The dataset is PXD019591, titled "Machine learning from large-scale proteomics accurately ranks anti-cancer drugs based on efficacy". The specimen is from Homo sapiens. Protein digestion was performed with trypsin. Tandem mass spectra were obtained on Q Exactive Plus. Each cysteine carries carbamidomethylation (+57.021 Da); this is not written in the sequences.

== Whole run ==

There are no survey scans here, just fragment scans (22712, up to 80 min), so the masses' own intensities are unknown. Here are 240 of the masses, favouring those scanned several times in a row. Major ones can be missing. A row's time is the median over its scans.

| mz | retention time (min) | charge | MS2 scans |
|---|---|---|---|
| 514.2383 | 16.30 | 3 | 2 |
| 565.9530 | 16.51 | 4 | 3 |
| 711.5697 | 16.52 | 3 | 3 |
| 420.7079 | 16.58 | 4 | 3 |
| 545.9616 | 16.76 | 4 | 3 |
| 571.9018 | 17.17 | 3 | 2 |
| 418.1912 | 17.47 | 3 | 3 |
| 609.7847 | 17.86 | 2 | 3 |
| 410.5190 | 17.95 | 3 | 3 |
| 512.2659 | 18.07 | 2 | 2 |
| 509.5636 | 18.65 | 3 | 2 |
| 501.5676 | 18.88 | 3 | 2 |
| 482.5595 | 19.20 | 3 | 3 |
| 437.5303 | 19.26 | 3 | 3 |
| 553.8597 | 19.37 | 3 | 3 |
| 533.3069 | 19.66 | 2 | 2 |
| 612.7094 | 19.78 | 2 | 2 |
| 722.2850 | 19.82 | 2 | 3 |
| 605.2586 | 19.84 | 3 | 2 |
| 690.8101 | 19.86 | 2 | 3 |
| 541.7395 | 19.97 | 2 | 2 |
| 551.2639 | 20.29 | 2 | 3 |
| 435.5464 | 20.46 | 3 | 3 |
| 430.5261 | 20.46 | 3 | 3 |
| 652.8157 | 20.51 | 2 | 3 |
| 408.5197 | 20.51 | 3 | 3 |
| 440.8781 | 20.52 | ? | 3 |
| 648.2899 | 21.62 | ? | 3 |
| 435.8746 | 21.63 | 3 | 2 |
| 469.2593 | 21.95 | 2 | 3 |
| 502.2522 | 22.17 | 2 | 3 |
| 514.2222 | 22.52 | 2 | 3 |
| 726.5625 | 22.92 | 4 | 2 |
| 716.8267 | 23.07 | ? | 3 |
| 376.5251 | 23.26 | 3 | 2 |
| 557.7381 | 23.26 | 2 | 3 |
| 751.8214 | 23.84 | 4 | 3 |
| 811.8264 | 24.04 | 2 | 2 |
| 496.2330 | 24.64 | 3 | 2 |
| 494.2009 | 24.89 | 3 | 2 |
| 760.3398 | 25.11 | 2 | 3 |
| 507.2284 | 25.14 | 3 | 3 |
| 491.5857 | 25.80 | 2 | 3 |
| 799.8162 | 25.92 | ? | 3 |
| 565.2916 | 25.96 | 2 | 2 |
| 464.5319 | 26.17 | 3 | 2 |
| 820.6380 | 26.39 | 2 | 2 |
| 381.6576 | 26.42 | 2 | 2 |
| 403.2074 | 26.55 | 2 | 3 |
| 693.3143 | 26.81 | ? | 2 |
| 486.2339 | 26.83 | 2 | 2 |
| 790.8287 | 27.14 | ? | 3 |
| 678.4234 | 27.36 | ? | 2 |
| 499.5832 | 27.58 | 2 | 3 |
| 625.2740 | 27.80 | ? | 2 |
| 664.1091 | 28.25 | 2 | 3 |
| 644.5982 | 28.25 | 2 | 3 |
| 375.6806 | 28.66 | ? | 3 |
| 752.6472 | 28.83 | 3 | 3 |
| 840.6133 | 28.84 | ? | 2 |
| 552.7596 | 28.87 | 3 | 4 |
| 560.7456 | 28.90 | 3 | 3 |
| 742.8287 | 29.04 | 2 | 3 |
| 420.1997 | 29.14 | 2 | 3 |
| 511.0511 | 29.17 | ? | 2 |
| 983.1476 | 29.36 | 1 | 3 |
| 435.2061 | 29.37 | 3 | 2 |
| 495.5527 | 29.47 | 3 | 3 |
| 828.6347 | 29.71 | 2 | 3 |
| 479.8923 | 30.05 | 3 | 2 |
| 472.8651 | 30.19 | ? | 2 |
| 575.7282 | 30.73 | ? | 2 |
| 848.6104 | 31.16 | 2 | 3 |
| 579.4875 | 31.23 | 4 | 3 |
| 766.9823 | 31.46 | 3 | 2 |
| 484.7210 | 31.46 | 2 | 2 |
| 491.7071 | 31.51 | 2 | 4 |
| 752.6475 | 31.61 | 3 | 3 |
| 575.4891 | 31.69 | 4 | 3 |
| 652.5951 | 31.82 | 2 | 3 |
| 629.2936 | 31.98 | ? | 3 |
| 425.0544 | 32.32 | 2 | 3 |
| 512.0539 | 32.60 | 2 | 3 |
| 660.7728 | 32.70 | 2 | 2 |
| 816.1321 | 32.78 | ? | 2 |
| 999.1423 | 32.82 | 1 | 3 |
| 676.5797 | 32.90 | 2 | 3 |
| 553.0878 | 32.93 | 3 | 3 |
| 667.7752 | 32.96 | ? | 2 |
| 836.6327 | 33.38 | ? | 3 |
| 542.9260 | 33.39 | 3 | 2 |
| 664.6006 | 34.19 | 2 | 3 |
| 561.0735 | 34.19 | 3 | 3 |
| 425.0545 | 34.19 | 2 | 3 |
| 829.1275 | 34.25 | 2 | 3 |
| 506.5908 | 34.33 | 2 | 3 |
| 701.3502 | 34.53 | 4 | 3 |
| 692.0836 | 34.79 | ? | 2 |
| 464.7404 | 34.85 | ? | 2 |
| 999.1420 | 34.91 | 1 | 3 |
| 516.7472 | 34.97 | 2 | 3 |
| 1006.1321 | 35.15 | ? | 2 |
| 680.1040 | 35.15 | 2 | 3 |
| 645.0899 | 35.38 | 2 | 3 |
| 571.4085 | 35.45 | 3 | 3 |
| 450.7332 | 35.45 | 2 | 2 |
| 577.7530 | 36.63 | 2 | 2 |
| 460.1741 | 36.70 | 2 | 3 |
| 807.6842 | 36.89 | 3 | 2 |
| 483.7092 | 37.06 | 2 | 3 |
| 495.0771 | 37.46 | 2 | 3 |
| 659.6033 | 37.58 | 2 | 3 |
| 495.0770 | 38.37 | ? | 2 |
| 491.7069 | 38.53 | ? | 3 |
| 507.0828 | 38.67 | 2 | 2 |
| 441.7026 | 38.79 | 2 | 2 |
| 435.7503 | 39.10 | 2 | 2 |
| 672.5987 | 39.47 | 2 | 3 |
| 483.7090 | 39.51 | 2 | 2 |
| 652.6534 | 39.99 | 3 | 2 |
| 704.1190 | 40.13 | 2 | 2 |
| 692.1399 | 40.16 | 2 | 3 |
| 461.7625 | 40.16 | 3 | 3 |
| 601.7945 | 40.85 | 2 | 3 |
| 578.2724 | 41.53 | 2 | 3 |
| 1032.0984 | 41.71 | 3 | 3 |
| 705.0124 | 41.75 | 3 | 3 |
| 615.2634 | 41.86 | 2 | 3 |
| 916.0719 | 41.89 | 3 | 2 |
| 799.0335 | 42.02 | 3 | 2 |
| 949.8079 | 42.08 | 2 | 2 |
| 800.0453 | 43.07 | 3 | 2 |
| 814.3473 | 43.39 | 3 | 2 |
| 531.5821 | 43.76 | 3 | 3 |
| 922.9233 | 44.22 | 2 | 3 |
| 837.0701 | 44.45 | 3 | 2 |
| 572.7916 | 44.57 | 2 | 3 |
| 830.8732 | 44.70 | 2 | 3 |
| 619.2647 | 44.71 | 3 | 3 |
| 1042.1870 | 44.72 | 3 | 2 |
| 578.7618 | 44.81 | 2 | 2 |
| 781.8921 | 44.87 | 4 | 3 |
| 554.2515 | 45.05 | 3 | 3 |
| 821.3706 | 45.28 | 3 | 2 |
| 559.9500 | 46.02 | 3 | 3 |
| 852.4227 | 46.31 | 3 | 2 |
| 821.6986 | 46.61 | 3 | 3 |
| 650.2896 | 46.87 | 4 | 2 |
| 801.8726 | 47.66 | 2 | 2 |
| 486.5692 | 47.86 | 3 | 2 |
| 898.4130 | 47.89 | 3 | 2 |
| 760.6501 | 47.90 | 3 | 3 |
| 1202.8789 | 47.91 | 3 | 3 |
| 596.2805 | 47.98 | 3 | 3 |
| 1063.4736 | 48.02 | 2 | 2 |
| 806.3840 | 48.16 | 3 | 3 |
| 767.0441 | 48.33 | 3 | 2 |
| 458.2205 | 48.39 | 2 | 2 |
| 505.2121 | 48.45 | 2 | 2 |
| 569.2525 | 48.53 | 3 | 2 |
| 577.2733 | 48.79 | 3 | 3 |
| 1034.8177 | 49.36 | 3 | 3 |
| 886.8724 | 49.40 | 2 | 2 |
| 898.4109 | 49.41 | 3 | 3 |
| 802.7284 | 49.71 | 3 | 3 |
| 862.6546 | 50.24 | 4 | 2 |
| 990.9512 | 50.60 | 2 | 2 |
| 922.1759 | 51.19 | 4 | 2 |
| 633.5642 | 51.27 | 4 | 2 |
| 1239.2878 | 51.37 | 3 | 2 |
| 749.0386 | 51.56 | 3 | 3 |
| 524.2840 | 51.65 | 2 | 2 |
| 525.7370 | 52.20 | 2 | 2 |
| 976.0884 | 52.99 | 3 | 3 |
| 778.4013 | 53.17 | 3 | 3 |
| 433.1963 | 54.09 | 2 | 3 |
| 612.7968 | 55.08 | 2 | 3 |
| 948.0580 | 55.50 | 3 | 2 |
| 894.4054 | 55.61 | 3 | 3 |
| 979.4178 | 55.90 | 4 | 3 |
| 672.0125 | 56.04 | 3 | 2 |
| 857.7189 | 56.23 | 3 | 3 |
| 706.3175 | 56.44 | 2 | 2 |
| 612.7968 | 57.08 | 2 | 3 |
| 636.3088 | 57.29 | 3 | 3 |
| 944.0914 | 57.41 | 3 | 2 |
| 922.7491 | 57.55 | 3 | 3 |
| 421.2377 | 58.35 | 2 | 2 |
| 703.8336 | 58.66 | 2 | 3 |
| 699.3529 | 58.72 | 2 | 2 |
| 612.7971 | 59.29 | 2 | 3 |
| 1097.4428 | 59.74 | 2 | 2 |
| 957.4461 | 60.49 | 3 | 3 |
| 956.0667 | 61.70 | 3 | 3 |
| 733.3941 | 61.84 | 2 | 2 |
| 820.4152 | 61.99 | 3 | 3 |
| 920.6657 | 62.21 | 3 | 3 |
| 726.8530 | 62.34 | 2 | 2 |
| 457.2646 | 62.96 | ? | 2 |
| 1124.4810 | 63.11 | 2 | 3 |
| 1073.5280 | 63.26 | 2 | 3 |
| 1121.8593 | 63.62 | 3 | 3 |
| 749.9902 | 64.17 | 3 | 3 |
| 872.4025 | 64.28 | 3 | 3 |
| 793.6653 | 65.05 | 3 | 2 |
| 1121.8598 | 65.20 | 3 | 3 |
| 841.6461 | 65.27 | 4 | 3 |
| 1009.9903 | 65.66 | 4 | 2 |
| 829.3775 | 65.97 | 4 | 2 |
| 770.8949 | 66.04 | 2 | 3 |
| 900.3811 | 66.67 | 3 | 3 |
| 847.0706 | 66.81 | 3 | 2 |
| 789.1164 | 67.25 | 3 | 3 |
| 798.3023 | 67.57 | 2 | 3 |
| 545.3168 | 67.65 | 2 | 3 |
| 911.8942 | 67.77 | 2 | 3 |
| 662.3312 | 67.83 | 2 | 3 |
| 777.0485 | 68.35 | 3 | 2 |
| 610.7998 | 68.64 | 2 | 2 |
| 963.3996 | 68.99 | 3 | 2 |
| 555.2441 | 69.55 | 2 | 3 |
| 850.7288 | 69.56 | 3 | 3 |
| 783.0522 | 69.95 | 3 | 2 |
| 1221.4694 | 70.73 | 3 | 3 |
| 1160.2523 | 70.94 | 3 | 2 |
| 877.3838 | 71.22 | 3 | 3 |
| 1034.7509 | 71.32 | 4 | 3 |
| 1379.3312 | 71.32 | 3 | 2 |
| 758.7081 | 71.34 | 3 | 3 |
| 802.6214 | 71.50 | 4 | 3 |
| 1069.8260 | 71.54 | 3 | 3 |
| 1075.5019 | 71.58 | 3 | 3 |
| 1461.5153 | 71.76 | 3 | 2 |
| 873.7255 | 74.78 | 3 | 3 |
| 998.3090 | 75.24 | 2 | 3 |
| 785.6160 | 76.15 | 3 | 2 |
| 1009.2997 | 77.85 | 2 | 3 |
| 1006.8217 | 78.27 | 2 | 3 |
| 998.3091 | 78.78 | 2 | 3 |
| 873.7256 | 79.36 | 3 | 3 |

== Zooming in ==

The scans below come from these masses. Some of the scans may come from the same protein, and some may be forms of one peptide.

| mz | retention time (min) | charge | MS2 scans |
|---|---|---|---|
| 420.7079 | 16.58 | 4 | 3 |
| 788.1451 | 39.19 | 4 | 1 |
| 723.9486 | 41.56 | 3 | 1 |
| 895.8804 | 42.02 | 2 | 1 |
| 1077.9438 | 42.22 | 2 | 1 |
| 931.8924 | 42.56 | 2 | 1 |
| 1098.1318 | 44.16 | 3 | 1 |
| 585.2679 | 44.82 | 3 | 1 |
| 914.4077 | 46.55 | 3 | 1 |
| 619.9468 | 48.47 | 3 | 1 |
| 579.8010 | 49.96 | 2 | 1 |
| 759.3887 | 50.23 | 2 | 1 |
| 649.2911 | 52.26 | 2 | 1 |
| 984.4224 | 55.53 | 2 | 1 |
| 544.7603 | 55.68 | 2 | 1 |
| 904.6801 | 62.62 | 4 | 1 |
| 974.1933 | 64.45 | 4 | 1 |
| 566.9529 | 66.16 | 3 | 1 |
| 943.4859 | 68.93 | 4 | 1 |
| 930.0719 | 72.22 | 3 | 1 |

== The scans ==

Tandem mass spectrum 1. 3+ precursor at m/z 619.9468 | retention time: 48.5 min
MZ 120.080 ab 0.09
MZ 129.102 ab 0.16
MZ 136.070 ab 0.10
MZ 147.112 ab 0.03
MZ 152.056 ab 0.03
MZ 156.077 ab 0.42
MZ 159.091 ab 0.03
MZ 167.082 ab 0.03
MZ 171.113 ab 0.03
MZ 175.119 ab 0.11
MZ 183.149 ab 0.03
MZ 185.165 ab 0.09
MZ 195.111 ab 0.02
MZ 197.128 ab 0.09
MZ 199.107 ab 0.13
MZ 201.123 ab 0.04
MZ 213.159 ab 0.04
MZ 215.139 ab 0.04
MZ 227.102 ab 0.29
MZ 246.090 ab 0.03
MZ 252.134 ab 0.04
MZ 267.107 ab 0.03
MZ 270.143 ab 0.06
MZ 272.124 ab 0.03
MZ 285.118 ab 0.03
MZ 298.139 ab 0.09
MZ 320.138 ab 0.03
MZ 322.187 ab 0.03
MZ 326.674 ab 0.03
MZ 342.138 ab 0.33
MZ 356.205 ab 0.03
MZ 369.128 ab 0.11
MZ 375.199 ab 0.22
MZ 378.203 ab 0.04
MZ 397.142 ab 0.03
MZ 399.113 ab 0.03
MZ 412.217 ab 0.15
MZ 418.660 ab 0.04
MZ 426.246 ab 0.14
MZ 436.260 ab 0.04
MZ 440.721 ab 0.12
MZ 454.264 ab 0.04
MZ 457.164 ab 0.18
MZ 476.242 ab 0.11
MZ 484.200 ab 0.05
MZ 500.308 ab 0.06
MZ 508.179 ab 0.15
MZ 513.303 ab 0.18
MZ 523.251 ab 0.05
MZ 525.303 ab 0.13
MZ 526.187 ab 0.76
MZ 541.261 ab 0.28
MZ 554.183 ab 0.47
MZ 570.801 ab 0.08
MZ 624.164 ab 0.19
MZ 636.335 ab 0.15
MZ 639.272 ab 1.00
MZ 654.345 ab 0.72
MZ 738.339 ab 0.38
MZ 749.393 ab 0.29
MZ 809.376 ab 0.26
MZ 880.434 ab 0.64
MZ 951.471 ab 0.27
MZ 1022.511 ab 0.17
Matches:
  LPATAAEPEAAVIS(ph)N(deam)GEH | 90%
From: Hydroxymethylglutaryl-CoA synthase, cytoplasmic (HMGCS1, Q01581)
Assigned peaks:
| m/z | ion |
|---|---|
| 156.077 | y(1) |
| 285.118 | y(2) |
| 342.138 | y(3) |
| 457.164 | y(4) |
| 624.164 | y(5) |
| 369.128 | y(6)^2 |
| 418.660 | y(7)^2 |
| 454.264 | b(5) |
| 525.303 | b(6) |
| 654.345 | b(7) |
| 880.434 | b(9) |
| 951.471 | b(10) |
| 1022.511 | b(11) |
| 267.107 | y(2)-18 |
| 526.187 | y(5)-98 |
| 639.272 | y(6)-98 |
| 320.138 | y(6)-98^2 |
| 738.339 | y(7)-98 |
| 809.376 | y(8)-98 |
| 436.260 | b(5)-18 |
| 636.335 | b(7)-18 |
| 183.149 | a(2) |
| 171.113 | AV internal |
| 185.165 | VI-28 internal |
| 199.107 | EP-28 internal |
| 213.159 | VI internal |
| 227.102 | EP internal |
| 252.134 | PAT-18 internal |
| 270.143 | PAT internal |
| 272.124 | AAE internal |
| 298.139 | AEP internal |
| 412.217 | PATAA internal |
| 541.261 | PATAAE internal |

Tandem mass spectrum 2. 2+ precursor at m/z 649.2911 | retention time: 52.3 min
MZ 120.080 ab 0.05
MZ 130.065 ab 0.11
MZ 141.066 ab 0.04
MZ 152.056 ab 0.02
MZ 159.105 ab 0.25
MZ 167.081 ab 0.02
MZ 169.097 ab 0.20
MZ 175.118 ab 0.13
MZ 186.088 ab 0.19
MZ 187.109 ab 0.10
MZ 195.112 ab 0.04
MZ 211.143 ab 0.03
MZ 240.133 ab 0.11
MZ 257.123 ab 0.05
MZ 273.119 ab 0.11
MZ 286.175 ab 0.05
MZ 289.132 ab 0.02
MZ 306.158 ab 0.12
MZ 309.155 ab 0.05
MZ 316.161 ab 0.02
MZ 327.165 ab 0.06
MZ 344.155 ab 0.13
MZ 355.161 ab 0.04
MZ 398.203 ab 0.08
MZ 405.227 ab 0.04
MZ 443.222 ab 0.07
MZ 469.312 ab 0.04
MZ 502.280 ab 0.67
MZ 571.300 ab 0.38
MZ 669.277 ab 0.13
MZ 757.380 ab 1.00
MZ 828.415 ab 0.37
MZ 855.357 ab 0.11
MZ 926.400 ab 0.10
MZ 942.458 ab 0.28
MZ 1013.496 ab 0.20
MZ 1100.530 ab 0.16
Matches:
  VSANAWS(ph)PVMR | 99%
From: Rho GTPase-activating protein 45 (ARHGAP45, Q92619)
Assigned peaks:
| m/z | ion |
|---|---|
| 175.118 | y(1) |
| 306.158 | y(2) |
| 405.227 | y(3) |
| 502.280 | y(4) |
| 669.277 | y(5) |
| 855.357 | y(6) |
| 926.400 | y(7) |
| 187.109 | b(2) |
| 443.222 | b(5) |
| 289.132 | y(2)-17 |
| 571.300 | y(5)-98 |
| 757.380 | y(6)-98 |
| 828.415 | y(7)-98 |
| 942.458 | y(8)-98 |
| 1013.496 | y(9)-98 |
| 1100.530 | y(10)-98 |
| 169.097 | b(2)-18 |
| 240.133 | b(3)-18 |
| 355.161 | b(4)-17 |
| 186.088 | AN internal |
| 257.123 | ANA internal |
| 273.119 | SAN internal |
| 344.155 | SANA internal |

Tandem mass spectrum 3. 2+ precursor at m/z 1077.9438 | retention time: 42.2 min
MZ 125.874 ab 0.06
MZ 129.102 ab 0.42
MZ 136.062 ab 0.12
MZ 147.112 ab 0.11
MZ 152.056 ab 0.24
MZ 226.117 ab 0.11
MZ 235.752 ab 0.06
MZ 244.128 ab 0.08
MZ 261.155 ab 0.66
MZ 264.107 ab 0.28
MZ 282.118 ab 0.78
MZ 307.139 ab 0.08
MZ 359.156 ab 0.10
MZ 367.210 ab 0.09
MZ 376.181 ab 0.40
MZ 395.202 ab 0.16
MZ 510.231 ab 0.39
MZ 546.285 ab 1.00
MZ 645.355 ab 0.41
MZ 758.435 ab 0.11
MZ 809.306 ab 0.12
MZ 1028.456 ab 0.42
Matches:
  SGHLDS(ph)DDDSGSGSLVGIDNK | 70%
  SGHLDSDDDS(ph)GSGSLVGIDNK | 10%
  SGHLDSDDDSGS(ph)GSLVGIDNK | 10%
  SGHLDSDDDSGSGS(ph)LVGIDNK | 5%
From: TSC22 domain family protein 4 (TSC22D4, Q9Y3Q8)
Assigned peaks for the first candidate:
| m/z | ion |
|---|---|
| 147.112 | y(1) |
| 261.155 | y(2) |
| 376.181 | y(3) |
| 546.285 | y(5) |
| 645.355 | y(6) |
| 758.435 | y(7) |
| 282.118 | b(3) |
| 395.202 | b(4) |
| 510.231 | b(5) |
| 129.102 | y(1)-18 |
| 244.128 | y(2)-17 |
| 359.156 | y(3)-17 |
| 264.107 | b(3)-18 |
| 809.306 | b(8)-98 |

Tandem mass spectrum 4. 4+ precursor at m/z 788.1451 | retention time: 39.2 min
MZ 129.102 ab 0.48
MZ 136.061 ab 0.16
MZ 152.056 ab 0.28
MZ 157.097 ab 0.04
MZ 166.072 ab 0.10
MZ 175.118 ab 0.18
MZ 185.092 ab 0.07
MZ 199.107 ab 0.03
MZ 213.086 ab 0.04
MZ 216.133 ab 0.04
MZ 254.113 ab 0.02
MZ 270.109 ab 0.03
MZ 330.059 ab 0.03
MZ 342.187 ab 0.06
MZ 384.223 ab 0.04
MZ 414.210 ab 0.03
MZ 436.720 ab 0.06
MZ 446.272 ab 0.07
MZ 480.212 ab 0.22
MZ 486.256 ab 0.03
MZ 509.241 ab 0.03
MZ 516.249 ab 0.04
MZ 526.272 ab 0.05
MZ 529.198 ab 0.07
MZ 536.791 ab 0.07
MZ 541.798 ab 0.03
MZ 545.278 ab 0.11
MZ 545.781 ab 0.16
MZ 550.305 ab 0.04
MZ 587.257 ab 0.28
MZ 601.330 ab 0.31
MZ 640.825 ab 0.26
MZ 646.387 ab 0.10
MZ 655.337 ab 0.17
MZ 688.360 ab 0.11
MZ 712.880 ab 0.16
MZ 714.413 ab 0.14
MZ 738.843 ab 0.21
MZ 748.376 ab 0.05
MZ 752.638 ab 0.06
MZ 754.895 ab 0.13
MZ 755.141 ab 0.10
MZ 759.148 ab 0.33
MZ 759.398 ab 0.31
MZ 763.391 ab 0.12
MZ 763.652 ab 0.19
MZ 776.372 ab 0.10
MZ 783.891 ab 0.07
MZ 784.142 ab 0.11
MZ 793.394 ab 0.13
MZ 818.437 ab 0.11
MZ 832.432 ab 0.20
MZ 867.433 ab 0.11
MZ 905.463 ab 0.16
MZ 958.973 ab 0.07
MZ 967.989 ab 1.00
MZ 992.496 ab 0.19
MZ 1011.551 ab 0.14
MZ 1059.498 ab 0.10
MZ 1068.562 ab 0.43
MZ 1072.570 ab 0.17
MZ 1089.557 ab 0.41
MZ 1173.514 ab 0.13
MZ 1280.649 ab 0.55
Matches:
  QGRPSPTS(ph)PVKPSSPASKPDGPAELPLTDR | 65%
  QGRPSPT(ph)SPVKPSSPASKPDGPAELPLTDR | 15%
  another sequence or form | 20%
From: Rap guanine nucleotide exchange factor 1 (RAPGEF1, Q13905), if the peptide is right
Assigned peaks for the first candidate:
| m/z | ion |
|---|---|
| 175.118 | y(1) |
| 601.330 | y(5) |
| 714.413 | y(6) |
| 1011.551 | y(9) |
| 1068.562 | y(10) |
| 1280.649 | y(12) |
| 640.825 | y(12)^2 |
| 832.432 | y(16)^2 |
| 967.989 | y(19)^2 |
| 688.360 | y(20)^3 |
| 342.187 | b(3) |
| 526.272 | b(5) |
| 992.496 | b(29)^3 |
| 867.433 | y(17)-17^2 |
| 1072.570 | y(21)-18^2 |
| 509.241 | b(5)-17 |
| 793.394 | b(8)-98 |
| 763.652 | prec-98^4 |
| 783.891 | prec-17^4 |
| 157.097 | PS-28 internal |
| 185.092 | PS internal |
| 199.107 | PT internal |
| 213.086 | PD internal |
| 216.133 | SK internal |
| 270.109 | PDG internal |
| 384.223 | PASK internal |
| 784.142 | prec-17^4 isotope |

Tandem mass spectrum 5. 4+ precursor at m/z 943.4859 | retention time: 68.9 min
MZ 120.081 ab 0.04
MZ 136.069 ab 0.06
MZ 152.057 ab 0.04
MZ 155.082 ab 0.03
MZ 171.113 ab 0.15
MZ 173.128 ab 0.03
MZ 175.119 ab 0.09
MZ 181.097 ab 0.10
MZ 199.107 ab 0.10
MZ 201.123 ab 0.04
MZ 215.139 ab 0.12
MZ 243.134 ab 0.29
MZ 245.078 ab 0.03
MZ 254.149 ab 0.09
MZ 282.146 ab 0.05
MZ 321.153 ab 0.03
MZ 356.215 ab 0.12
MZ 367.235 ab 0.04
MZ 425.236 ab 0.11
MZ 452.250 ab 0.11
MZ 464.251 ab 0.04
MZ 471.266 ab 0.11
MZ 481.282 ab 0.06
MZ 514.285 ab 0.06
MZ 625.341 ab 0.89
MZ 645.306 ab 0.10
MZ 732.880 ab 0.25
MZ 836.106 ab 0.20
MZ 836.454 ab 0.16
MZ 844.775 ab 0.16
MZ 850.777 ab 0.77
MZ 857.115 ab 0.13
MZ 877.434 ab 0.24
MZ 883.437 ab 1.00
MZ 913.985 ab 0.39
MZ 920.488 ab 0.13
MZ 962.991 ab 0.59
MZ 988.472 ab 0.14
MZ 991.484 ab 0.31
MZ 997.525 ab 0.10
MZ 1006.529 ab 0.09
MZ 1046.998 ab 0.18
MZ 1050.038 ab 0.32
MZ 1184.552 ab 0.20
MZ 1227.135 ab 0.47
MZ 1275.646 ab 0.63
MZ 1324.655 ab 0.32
Matches:
  LELASLGLGAPTPPSGLSQGPTSWLRPPPTS(ph)PGPQAR | 80%
  LELASLGLGAPTPPSGLSQGPTSWLRPPPT(ph)SPGPQAR | 5%
From: TSC22 domain family protein 4 (TSC22D4, Q9Y3Q8)
Assigned peaks for the first candidate:
| m/z | ion |
|---|---|
| 175.119 | y(1) |
| 471.266 | y(4) |
| 625.341 | y(6) |
| 1184.552 | y(11) |
| 991.484 | y(18)^2 |
| 1324.655 | y(25)^2 |
| 883.437 | y(25)^3 |
| 243.134 | b(2) |
| 356.215 | b(3) |
| 514.285 | b(5) |
| 913.985 | y(17)-98^2 |
| 1006.529 | y(19)-98^2 |
| 1046.998 | y(19)-17^2 |
| 1050.038 | y(20)-98^2 |
| 1227.135 | y(24)-98^2 |
| 215.139 | a(2) |
| 155.082 | GP internal |
| 171.113 | LG internal |
| 173.128 | SL-28 internal |
| 181.097 | PT-18 internal |
| 199.107 | PT internal |
| 201.123 | SL internal |
| 282.146 | PPS internal |
| 452.250 | PPSGL internal |

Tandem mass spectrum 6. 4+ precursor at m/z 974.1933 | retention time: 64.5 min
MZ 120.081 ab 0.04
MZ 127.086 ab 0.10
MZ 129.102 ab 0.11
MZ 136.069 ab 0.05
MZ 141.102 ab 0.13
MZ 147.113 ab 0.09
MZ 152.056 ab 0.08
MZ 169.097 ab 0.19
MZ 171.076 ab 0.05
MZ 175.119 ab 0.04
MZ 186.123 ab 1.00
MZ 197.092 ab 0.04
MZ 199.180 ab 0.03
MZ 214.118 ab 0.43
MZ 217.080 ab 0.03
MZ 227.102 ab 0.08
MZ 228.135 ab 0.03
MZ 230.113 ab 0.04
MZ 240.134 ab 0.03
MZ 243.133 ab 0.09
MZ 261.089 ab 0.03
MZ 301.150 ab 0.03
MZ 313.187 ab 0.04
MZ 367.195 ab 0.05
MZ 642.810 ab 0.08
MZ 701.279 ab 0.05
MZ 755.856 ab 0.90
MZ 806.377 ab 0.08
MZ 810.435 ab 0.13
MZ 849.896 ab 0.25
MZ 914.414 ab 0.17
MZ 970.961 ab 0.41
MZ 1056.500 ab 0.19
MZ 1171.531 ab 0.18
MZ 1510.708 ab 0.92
Matches:
  NVSTGSAENEEKS(ph)EVQAIIESTPELDMDKDLSGYK | 35%
  NVSTGS(ph)AENEEKSEVQAIIESTPELDMDKDLSGYK | 35%
  NVST(ph)GSAENEEKSEVQAIIESTPELDMDKDLSGYK | 15%
  another sequence or form | 15%
From: C-Jun-amino-terminal kinase-interacting protein 4 (SPAG9, O60271)
Assigned peaks for the first candidate:
| m/z | ion |
|---|---|
| 147.113 | y(1) |
| 367.195 | y(3) |
| 810.435 | y(7) |
| 1056.500 | y(9) |
| 1171.531 | y(10) |
| 642.810 | y(11)^2 |
| 1510.708 | y(13) |
| 755.856 | y(13)^2 |
| 806.377 | y(14)^2 |
| 849.896 | y(15)^2 |
| 914.414 | y(16)^2 |
| 970.961 | y(17)^2 |
| 214.118 | b(2) |
| 301.150 | b(3) |
| 129.102 | y(1)-18 |
| 197.092 | b(2)-17 |
| 186.123 | a(2) |
| 217.080 | ES internal |
| 227.102 | PE internal |
| 228.135 | VQ internal |
| 243.133 | IE internal |
| 313.187 | QAI internal |
| 701.279 | PELDMD internal |

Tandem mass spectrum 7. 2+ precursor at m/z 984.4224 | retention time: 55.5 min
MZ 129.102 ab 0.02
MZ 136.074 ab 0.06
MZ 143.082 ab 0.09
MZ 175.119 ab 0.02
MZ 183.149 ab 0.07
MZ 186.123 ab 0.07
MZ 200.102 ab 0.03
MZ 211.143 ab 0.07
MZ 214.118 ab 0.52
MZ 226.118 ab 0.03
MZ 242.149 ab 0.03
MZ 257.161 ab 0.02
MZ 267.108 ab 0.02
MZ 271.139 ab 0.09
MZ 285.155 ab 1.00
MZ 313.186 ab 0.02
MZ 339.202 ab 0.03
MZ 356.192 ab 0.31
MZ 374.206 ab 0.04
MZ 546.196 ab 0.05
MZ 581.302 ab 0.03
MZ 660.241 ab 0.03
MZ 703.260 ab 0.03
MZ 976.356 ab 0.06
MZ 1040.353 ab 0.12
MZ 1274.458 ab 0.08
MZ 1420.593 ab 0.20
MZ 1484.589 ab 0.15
Matches:
  (carb)-GIAAQPLYAGYCNHENM(ox) | 85%
  another sequence or form | 15%
From: Beta-hexosaminidase subunit beta (HEXB, P07686)
Assigned peaks:
| m/z | ion |
|---|---|
| 546.196 | y(4) |
| 660.241 | y(5) |
| 1040.353 | y(8) |
| 1274.458 | y(10) |
| 1484.589 | y(12) |
| 214.118 | b(2) |
| 285.155 | b(3) |
| 356.192 | b(4) |
| 581.302 | b(6) |
| 976.356 | y(8)-64 |
| 1420.593 | y(12)-64 |
| 186.123 | a(2) |
| 257.161 | a(3) |
| 143.082 | AA internal |
| 183.149 | PL-28 internal |
| 200.102 | AQ internal |
| 211.143 | PL internal |
| 226.118 | QP internal |
| 267.108 | HE internal |
| 271.139 | AAQ internal |
| 339.202 | QPL internal |
| 374.206 | PLY internal |
| 136.074 | imm. Y |

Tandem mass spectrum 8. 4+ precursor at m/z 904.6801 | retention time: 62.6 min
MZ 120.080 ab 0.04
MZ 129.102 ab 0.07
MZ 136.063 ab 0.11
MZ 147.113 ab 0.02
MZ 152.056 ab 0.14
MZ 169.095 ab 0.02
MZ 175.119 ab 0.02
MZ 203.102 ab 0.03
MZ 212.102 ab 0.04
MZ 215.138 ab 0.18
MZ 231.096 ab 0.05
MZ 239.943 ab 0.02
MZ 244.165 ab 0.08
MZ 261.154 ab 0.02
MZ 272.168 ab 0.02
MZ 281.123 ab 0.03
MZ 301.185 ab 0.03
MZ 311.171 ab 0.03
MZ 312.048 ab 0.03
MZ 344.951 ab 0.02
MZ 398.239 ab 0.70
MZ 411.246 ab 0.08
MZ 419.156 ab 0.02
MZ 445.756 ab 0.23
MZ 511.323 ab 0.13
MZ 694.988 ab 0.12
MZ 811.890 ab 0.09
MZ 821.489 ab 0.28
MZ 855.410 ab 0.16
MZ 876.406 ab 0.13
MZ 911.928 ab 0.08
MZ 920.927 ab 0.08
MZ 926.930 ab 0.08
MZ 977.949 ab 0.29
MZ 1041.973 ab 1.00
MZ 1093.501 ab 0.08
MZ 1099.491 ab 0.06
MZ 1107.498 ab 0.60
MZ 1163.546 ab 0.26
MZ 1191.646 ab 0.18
Matches:
  TESSSDRIPVHQN(deam)GLSMNQMLMGLS(ph)PNVLPGPK | 85%
  another sequence or form | 15%
From: Dachshund homolog 1 (DACH1, Q9UI36)
Assigned peaks:
| m/z | ion |
|---|---|
| 147.113 | y(1) |
| 244.165 | y(2) |
| 301.185 | y(3) |
| 398.239 | y(4) |
| 511.323 | y(5) |
| 821.489 | y(8) |
| 411.246 | y(8)^2 |
| 231.096 | b(2) |
| 876.406 | b(8) |
| 811.890 | b(15)^2 |
| 855.410 | b(16)^2 |
| 920.927 | b(17)^2 |
| 977.949 | b(18)^2 |
| 1041.973 | b(19)^2 |
| 694.988 | b(19)^3 |
| 1107.498 | b(20)^2 |
| 129.102 | y(1)-18 |
| 445.756 | y(9)-98^2 |
| 1191.646 | y(12)-98 |
| 911.928 | b(17)-18^2 |
| 203.102 | a(2) |
| 212.102 | PN internal |
| 311.171 | PNV internal |

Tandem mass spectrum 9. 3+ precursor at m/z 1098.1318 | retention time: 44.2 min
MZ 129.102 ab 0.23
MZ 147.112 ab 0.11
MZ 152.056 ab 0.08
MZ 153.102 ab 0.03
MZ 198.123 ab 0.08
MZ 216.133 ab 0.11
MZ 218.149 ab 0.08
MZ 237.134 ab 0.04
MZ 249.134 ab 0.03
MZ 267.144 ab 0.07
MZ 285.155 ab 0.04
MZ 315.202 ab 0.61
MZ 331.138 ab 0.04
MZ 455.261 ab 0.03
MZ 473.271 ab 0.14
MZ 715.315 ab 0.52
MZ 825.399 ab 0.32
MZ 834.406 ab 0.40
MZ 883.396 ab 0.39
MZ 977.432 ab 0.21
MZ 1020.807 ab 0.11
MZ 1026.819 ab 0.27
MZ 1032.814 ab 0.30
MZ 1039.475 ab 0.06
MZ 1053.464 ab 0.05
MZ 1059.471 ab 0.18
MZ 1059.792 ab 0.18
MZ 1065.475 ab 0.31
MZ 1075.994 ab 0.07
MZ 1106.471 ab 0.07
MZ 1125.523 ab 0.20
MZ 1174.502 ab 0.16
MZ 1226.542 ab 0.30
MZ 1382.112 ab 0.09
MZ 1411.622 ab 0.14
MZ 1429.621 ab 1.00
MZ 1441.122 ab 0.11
Matches:
  KSS(ph)FNVSDVARPEAAGS(ph)PPEEGGCTEGTPAK | 60%
  KS(ph)SFNVSDVARPEAAGS(ph)PPEEGGCTEGTPAK | 20%
  KSSFNVS(ph)DVARPEAAGS(ph)PPEEGGCTEGTPAK | 10%
From: Rho GTPase-activating protein 45 (ARHGAP45, Q92619)
Assigned peaks for the first candidate:
| m/z | ion |
|---|---|
| 147.112 | y(1) |
| 218.149 | y(2) |
| 315.202 | y(3) |
| 473.271 | y(5) |
| 977.432 | y(10) |
| 1106.471 | y(11) |
| 1429.621 | y(14) |
| 715.315 | y(14)^2 |
| 1174.502 | y(23)^2 |
| 216.133 | b(2) |
| 129.102 | y(1)-18 |
| 455.261 | y(5)-18 |
| 1411.622 | y(14)-18 |
| 1075.994 | y(22)-98^2 |
| 1125.523 | y(23)-98^2 |
| 1226.542 | y(25)-98^2 |
| 198.123 | b(2)-18 |
| 285.155 | b(3)-98 |
| 883.396 | b(17)-98^2 |
| 1065.475 | prec-98^3 |

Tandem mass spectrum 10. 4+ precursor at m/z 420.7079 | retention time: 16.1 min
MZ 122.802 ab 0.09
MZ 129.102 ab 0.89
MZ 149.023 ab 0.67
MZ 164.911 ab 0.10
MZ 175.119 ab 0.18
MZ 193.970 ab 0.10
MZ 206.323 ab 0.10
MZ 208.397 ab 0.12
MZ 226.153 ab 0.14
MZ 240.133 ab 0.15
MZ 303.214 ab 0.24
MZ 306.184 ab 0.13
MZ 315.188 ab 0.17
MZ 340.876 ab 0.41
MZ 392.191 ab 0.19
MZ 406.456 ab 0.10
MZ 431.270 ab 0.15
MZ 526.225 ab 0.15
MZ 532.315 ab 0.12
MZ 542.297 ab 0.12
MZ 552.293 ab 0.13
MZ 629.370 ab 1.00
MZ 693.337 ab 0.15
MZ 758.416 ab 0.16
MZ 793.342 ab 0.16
Matches:
  VLTANSNPSS(ph)PSAAKR | 35%
  VLTANS(ph)NPSSPSAAKR | 25%
  VLTANSNPS(ph)SPSAAKR | 15%
  VLT(ph)ANSNPSSPSAAKR | 15%
From: MRG/MORF4L-binding protein (MRGBP, Q9NV56)
Assigned peaks for the first candidate:
| m/z | ion |
|---|---|
| 175.119 | y(1) |
| 303.214 | y(2) |
| 532.315 | y(5) |
| 629.370 | y(6) |
| 315.188 | y(6)^2 |
| 306.184 | y(6)-18^2 |

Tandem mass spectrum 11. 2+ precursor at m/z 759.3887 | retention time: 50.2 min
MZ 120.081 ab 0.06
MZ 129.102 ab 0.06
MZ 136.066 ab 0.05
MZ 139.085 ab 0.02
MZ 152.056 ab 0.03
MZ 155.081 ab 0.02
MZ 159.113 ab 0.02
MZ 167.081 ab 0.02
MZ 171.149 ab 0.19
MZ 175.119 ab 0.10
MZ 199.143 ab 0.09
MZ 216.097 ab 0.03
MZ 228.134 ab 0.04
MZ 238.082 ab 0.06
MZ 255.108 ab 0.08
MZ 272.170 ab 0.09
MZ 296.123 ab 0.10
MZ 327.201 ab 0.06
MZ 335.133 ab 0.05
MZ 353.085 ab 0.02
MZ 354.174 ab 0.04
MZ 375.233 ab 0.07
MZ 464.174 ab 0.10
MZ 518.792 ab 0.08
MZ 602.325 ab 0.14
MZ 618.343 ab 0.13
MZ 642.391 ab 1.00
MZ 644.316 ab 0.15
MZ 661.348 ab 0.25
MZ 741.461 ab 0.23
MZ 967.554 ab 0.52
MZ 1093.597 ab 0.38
Matches:
  VVQGS(ph)PEVPGITVR | 99%
From: Integrator complex subunit 1 (INTS1, Q8N201)
Assigned peaks:
| m/z | ion |
|---|---|
| 175.119 | y(1) |
| 375.233 | y(3) |
| 642.391 | y(6) |
| 741.461 | y(7) |
| 967.554 | y(9) |
| 199.143 | b(2) |
| 327.201 | b(3) |
| 518.792 | y(10)-98^2 |
| 1093.597 | y(11)-98 |
| 171.149 | a(2) |
| 155.081 | PG internal |
| 228.134 | VQ internal |
| 353.085 | QGS(ph) internal |

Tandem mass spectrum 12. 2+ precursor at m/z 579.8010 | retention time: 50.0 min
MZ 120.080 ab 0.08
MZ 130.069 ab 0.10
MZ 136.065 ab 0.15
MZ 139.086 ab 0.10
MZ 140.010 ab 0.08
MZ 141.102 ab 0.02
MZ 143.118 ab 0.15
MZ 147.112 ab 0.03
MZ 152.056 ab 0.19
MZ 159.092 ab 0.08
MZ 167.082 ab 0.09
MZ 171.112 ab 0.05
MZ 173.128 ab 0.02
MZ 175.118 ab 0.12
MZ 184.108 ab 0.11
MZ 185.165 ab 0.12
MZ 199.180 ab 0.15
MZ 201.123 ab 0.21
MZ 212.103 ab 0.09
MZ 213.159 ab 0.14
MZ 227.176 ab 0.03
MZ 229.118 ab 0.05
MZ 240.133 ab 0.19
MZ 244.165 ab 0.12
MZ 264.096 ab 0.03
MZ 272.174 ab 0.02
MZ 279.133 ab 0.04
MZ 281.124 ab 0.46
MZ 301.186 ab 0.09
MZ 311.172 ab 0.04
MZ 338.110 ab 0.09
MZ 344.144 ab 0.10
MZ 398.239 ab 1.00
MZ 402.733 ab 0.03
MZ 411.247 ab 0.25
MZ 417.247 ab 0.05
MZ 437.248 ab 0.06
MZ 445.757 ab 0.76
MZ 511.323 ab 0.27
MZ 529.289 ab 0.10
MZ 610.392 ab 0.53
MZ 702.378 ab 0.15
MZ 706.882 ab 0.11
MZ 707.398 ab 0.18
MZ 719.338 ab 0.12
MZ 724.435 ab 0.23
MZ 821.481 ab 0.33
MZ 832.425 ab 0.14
Against scan 8, this peptide measures about 2457.10 Da lighter. Shared peaks include scan 8's y(1), y(2), y(3), y(4), y(5), y(8) and y(8)^2.
Matches:
  GLS(ph)PNVLPGPK | 99%
From: Dachshund homolog 1 (DACH1, Q9UI36)
Assigned peaks:
| m/z | ion |
|---|---|
| 147.112 | y(1) |
| 244.165 | y(2) |
| 301.186 | y(3) |
| 398.239 | y(4) |
| 511.323 | y(5) |
| 610.392 | y(6) |
| 724.435 | y(7) |
| 821.481 | y(8) |
| 411.247 | y(8)^2 |
| 171.112 | b(2) |
| 338.110 | b(3) |
| 402.733 | y(8)-17^2 |
| 445.757 | y(9)-98^2 |
| 240.133 | b(3)-98 |
| 143.118 | a(2) |
| 184.108 | PN-28 internal |
| 185.165 | VL-28 internal |
| 212.103 | PN internal |
| 213.159 | VL internal |
| 311.172 | PNV internal |

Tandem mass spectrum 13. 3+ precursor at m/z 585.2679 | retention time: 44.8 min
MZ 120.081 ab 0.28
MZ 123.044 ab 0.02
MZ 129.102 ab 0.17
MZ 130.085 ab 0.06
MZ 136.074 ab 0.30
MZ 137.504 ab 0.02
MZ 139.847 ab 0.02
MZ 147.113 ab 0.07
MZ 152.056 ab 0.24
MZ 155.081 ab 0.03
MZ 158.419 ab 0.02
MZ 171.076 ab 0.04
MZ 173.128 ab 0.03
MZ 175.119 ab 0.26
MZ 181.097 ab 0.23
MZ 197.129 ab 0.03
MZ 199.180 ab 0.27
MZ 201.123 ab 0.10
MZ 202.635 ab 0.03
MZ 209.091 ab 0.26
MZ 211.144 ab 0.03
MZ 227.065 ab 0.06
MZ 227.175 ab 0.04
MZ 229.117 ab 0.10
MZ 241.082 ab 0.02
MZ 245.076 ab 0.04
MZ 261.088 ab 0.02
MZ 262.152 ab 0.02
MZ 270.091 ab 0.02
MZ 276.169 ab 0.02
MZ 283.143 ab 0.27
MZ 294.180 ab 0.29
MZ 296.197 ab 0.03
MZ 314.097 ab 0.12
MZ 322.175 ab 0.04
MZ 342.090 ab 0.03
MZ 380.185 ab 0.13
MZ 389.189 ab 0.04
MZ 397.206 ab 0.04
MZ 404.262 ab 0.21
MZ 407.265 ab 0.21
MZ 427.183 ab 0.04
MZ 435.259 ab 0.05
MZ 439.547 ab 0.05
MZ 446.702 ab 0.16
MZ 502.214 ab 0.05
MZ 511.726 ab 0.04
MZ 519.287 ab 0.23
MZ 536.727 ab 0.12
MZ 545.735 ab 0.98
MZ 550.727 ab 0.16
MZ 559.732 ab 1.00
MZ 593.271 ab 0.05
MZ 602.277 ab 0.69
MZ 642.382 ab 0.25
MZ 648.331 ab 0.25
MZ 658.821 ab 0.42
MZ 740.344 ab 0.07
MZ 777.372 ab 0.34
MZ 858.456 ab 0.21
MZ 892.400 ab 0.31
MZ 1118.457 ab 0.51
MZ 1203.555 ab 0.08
Matches: no reliable match

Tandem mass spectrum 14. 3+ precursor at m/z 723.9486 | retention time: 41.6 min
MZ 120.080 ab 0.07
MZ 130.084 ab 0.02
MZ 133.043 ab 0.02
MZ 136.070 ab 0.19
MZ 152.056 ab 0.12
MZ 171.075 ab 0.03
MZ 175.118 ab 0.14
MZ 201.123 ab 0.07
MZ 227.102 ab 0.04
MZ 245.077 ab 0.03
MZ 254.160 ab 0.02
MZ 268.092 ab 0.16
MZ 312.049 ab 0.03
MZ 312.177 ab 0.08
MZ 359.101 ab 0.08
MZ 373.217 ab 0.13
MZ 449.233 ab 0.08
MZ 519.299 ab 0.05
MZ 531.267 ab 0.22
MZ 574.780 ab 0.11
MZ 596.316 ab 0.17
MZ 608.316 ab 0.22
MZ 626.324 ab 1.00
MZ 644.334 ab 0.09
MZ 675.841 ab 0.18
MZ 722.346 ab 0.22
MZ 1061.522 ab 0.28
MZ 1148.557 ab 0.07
Matches:
  S(ph)ECEDGTYSPEISWHHR | 85%
  SECEDGT(ph)YSPEISWHHR | 5%
From: Phosphatidylserine synthase 1 (PTDSS1, P48651)
Assigned peaks for the first candidate:
| m/z | ion |
|---|---|
| 175.118 | y(1) |
| 312.177 | y(2) |
| 449.233 | y(3) |
| 722.346 | y(5) |
| 1061.522 | y(8) |
| 531.267 | y(8)^2 |
| 1148.557 | y(9) |
| 574.780 | y(9)^2 |
| 359.101 | b(3)-98 |
| 133.043 | imm. C(cam) |

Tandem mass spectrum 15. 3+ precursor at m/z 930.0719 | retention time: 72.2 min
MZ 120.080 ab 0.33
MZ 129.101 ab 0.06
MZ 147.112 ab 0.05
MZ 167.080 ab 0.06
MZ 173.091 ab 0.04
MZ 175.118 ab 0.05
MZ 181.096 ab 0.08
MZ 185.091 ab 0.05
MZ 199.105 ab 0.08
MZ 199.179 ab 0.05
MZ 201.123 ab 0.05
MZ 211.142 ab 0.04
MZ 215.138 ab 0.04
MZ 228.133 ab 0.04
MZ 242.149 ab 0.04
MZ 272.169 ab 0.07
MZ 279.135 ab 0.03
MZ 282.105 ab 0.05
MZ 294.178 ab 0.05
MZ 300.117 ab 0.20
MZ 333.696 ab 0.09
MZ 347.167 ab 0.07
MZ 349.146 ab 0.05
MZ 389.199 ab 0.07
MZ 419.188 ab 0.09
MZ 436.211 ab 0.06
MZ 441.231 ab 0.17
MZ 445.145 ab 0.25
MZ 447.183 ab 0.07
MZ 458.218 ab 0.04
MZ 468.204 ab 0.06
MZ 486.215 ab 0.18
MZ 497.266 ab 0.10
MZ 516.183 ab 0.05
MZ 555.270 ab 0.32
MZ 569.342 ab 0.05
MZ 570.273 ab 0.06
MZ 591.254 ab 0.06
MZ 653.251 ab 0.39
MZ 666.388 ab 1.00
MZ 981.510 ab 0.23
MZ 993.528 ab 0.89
Matches:
  S(ph)FDQDSDVDIFPSDFPTEPPSLPR | 30%
  SFDQDSDVDIFPS(ph)DFPTEPPSLPR | 20%
  SFDQDS(ph)DVDIFPSDFPTEPPSLPR | 10%
  another sequence or form | 40%
From: DNA topoisomerase 2-beta (TOP2B, Q02880), if the peptide is right
Assigned peaks for the first candidate:
| m/z | ion |
|---|---|
| 175.118 | y(1) |
| 272.169 | y(2) |
| 569.342 | y(5) |
| 666.388 | y(6) |
| 333.696 | y(6)^2 |
| 993.528 | y(9) |
| 497.266 | y(9)^2 |
| 228.133 | y(4)-17^2 |
| 167.080 | PS-18 internal |
| 181.096 | PT-18 internal |
| 185.091 | PS internal |
| 199.105 | PT internal |
| 201.123 | SL internal |
| 211.142 | LP internal |
| 282.105 | PSD-18 internal |
| 300.117 | PSD internal |
| 447.183 | FPSD internal |
| 120.080 | imm. F |

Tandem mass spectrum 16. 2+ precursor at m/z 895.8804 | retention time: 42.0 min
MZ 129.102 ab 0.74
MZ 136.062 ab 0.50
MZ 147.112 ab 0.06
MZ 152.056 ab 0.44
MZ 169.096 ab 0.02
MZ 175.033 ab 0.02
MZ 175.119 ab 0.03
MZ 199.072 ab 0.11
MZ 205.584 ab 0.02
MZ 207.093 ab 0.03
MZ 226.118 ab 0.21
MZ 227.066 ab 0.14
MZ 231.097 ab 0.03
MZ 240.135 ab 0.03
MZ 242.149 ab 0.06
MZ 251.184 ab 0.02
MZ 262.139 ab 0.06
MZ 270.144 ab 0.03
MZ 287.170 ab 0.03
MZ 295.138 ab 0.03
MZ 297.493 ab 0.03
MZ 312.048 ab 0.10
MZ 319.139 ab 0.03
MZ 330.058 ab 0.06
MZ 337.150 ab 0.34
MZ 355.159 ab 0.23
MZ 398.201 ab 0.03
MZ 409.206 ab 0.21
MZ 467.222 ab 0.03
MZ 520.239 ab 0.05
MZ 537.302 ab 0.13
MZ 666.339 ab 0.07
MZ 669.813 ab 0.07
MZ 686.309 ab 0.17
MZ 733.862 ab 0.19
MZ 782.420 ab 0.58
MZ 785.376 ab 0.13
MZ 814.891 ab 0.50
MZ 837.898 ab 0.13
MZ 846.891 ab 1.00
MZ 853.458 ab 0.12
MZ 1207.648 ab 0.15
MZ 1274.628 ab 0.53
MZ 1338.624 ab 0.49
Matches:
  (ac)-S(ph)DKPDM(ox)AEIEKFDK | 99%
From: Thymosin beta-4 (TMSB4X, P62328)
Assigned peaks:
| m/z | ion |
|---|---|
| 147.112 | y(1) |
| 262.139 | y(2) |
| 409.206 | y(3) |
| 537.302 | y(4) |
| 666.339 | y(5) |
| 1338.624 | y(11) |
| 669.813 | y(11)^2 |
| 733.862 | y(12)^2 |
| 129.102 | y(1)-18 |
| 1274.628 | y(11)-64 |
| 227.066 | b(2)-98 |
| 355.159 | b(3)-98 |
| 846.891 | prec-98^2 |
| 520.239 | EKFD internal |

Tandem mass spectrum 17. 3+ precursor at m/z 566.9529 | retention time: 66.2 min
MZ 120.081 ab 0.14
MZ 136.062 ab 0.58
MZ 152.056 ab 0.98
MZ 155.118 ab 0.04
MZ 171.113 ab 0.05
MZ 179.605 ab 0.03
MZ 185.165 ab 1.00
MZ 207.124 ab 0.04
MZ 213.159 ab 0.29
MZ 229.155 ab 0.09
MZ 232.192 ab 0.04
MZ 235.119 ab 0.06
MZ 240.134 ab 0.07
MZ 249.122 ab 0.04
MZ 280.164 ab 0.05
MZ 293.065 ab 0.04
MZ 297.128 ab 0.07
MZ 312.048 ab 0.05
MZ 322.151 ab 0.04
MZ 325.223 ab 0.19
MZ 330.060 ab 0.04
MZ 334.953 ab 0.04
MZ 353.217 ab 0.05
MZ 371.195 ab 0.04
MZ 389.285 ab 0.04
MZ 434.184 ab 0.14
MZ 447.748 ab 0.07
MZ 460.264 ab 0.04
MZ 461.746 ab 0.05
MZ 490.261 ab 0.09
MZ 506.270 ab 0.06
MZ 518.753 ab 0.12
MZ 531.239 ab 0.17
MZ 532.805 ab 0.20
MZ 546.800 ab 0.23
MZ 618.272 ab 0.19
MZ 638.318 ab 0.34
Matches:
  LVIGS(ph)LPAHLSPHMF | 99%
From: E3 ubiquitin-protein ligase ZNRF2 (ZNRF2, Q8NHG8)
Assigned peaks:
| m/z | ion |
|---|---|
| 297.128 | y(2) |
| 434.184 | y(3) |
| 531.239 | y(4) |
| 618.272 | y(5) |
| 518.753 | y(9)^2 |
| 213.159 | b(2) |
| 638.318 | y(12)-98^2 |
| 185.165 | a(2) |
| 171.113 | IG internal |
| 207.124 | PH-28 internal |
| 235.119 | PH internal |
| 322.151 | SPH internal |
| 506.270 | PAHLS internal |
| 120.081 | imm. F |

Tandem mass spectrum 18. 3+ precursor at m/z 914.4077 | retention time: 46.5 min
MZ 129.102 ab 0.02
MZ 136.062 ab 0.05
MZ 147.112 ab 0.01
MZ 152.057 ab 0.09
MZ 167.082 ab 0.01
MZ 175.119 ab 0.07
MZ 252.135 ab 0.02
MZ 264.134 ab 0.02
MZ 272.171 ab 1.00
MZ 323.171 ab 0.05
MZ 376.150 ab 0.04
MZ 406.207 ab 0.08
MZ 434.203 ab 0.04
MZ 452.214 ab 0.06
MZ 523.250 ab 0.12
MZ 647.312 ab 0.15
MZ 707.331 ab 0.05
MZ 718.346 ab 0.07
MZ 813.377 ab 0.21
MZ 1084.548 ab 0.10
Matches:
  PGPAEAPSPTASPSGDAS(ph)PPATAPYDPR | 45%
  PGPAEAPSPTAS(ph)PSGDASPPATAPYDPR | 30%
  PGPAEAPSPTASPS(ph)GDASPPATAPYDPR | 5%
  another sequence or form | 20%
From: Zinc finger CCCH domain-containing protein 4 (ZC3H4, Q9UPT8), if the peptide is right
Assigned peaks for the first candidate:
| m/z | ion |
|---|---|
| 175.119 | y(1) |
| 272.171 | y(2) |
| 647.312 | y(5) |
| 718.346 | y(6) |
| 1084.548 | y(10) |
| 252.135 | b(3) |
| 323.171 | b(4) |
| 452.214 | b(5) |
| 523.250 | b(6) |
| 707.331 | b(8) |
| 434.203 | b(5)-18 |
| 376.150 | PYD internal |

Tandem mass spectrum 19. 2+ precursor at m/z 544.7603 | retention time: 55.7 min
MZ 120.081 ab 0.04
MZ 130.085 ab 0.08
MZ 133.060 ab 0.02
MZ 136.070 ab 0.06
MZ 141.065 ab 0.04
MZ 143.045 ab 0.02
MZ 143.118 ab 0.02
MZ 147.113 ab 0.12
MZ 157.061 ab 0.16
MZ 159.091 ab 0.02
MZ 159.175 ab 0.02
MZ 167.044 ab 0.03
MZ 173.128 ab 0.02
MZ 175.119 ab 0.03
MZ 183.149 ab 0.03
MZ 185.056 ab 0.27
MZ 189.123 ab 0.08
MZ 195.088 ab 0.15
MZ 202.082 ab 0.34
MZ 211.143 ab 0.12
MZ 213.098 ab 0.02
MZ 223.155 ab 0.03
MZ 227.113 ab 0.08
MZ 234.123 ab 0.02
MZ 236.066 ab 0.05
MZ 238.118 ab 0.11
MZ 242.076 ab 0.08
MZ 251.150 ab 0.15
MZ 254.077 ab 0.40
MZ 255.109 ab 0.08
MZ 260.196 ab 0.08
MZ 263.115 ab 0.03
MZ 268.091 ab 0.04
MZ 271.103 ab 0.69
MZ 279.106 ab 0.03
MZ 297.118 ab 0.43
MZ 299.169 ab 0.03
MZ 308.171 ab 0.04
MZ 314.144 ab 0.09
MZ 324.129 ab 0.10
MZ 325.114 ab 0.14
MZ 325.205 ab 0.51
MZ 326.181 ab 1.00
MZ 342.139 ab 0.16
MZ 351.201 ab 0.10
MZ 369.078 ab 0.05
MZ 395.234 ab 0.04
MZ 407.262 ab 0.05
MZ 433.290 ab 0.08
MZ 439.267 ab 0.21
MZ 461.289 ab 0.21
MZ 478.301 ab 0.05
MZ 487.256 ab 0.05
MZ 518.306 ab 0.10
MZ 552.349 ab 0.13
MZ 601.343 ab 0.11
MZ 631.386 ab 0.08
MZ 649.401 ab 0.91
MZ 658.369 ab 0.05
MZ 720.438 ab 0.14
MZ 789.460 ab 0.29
Matches:
  SNS(ph)APLIHGL | 99%
From: PPP2R1A-PPP2R2A-interacting phosphatase regulator 1 (PABIR1, Q96E09)
Assigned peaks:
| m/z | ion |
|---|---|
| 189.123 | y(2) |
| 326.181 | y(3) |
| 439.267 | y(4) |
| 552.349 | y(5) |
| 649.401 | y(6) |
| 325.205 | y(6)^2 |
| 720.438 | y(7) |
| 202.082 | b(2) |
| 369.078 | b(3) |
| 308.171 | y(3)-18 |
| 789.460 | y(8)-98 |
| 395.234 | y(8)-98^2 |
| 185.056 | b(2)-17 |
| 271.103 | b(3)-98 |
| 342.139 | b(4)-98 |
| 183.149 | PL-28 internal |
| 195.088 | HG internal |
| 211.143 | PL internal |
| 223.155 | IH-28 internal |
| 251.150 | IH internal |
| 461.289 | PLIH internal |
| 518.306 | PLIHG internal |

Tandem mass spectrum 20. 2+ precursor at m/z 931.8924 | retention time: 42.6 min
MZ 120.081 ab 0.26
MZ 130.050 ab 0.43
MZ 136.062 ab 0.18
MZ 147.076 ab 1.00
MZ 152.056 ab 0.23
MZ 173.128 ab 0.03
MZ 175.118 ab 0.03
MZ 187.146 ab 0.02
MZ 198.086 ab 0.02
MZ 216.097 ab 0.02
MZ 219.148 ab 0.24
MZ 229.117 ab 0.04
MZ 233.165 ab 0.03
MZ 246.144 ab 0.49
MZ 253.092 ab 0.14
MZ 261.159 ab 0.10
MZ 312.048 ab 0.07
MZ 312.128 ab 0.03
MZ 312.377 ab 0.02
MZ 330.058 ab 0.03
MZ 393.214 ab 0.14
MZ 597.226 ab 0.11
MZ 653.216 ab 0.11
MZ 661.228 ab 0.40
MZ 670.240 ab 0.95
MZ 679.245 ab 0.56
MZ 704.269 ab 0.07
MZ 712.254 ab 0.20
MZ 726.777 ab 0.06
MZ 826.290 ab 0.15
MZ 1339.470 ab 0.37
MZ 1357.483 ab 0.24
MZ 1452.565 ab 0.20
Matches: no confident match

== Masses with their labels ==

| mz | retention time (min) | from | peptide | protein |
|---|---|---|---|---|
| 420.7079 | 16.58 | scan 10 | VLTANSNPSS(ph)PSAAKR (site uncertain) | MRGBP |
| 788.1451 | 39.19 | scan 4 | QGRPSPTS(ph)PVKPSSPASKPDGPAELPLTDR (uncertain) | RAPGEF1, if the peptide is right |
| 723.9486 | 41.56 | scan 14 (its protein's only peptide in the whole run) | S(ph)ECEDGTYSPEISWHHR (site uncertain) | PTDSS1 (rests on one peptide) |
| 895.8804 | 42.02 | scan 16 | (ac)-S(ph)DKPDM(ox)AEIEKFDK | TMSB4X |
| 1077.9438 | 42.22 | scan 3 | SGHLDS(ph)DDDSGSGSLVGIDNK (site uncertain) | TSC22D4 |
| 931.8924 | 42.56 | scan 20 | unlabelled | - |
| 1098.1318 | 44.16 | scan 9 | KSS(ph)FNVSDVARPEAAGS(ph)PPEEGGCTEGTPAK (site uncertain) | ARHGAP45 |
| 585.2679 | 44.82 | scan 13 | unlabelled | - |
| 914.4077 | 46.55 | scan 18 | PGPAEAPSPTASPSGDAS(ph)PPATAPYDPR (only a guess) | ZC3H4, if the peptide is right |
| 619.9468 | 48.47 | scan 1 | LPATAAEPEAAVIS(ph)N(deam)GEH | HMGCS1 |
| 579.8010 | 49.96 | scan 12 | GLS(ph)PNVLPGPK | DACH1 |
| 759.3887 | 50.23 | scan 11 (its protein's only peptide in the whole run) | VVQGS(ph)PEVPGITVR | INTS1 (rests on one peptide) |
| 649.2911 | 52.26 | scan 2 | VSANAWS(ph)PVMR | ARHGAP45 |
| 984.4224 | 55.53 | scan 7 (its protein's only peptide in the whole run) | (carb)-GIAAQPLYAGYCNHENM(ox) | HEXB (rests on one peptide) |
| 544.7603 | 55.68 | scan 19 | SNS(ph)APLIHGL | PABIR1 |
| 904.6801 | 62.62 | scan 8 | TESSSDRIPVHQN(deam)GLSMNQMLMGLS(ph)PNVLPGPK | DACH1 |
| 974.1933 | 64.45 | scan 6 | NVSTGSAENEEKS(ph)EVQAIIESTPELDMDKDLSGYK (site uncertain) | SPAG9 |
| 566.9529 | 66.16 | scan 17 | LVIGS(ph)LPAHLSPHMF | ZNRF2 |
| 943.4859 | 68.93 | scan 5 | LELASLGLGAPTPPSGLSQGPTSWLRPPPTS(ph)PGPQAR (site uncertain) | TSC22D4 |
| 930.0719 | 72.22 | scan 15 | S(ph)FDQDSDVDIFPSDFPTEPPSLPR (only a guess) | TOP2B, if the peptide is right |

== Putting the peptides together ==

- Scans 2 and 9: 2 peptides of Rho GTPase-activating protein 45 (ARHGAP45, Q92619). These scans cover residues 563-573 and 576-606 of its 1136 residues.
- Scans 3 and 5: 2 peptides of TSC22 domain family protein 4 (TSC22D4, Q9Y3Q8). These scans cover residues 128-164 and 301-321 of its 395 residues.
- Scans 8 and 12: 2 peptides of Dachshund homolog 1 (DACH1, Q9UI36). These scans cover residues 523-555 of its 758 residues.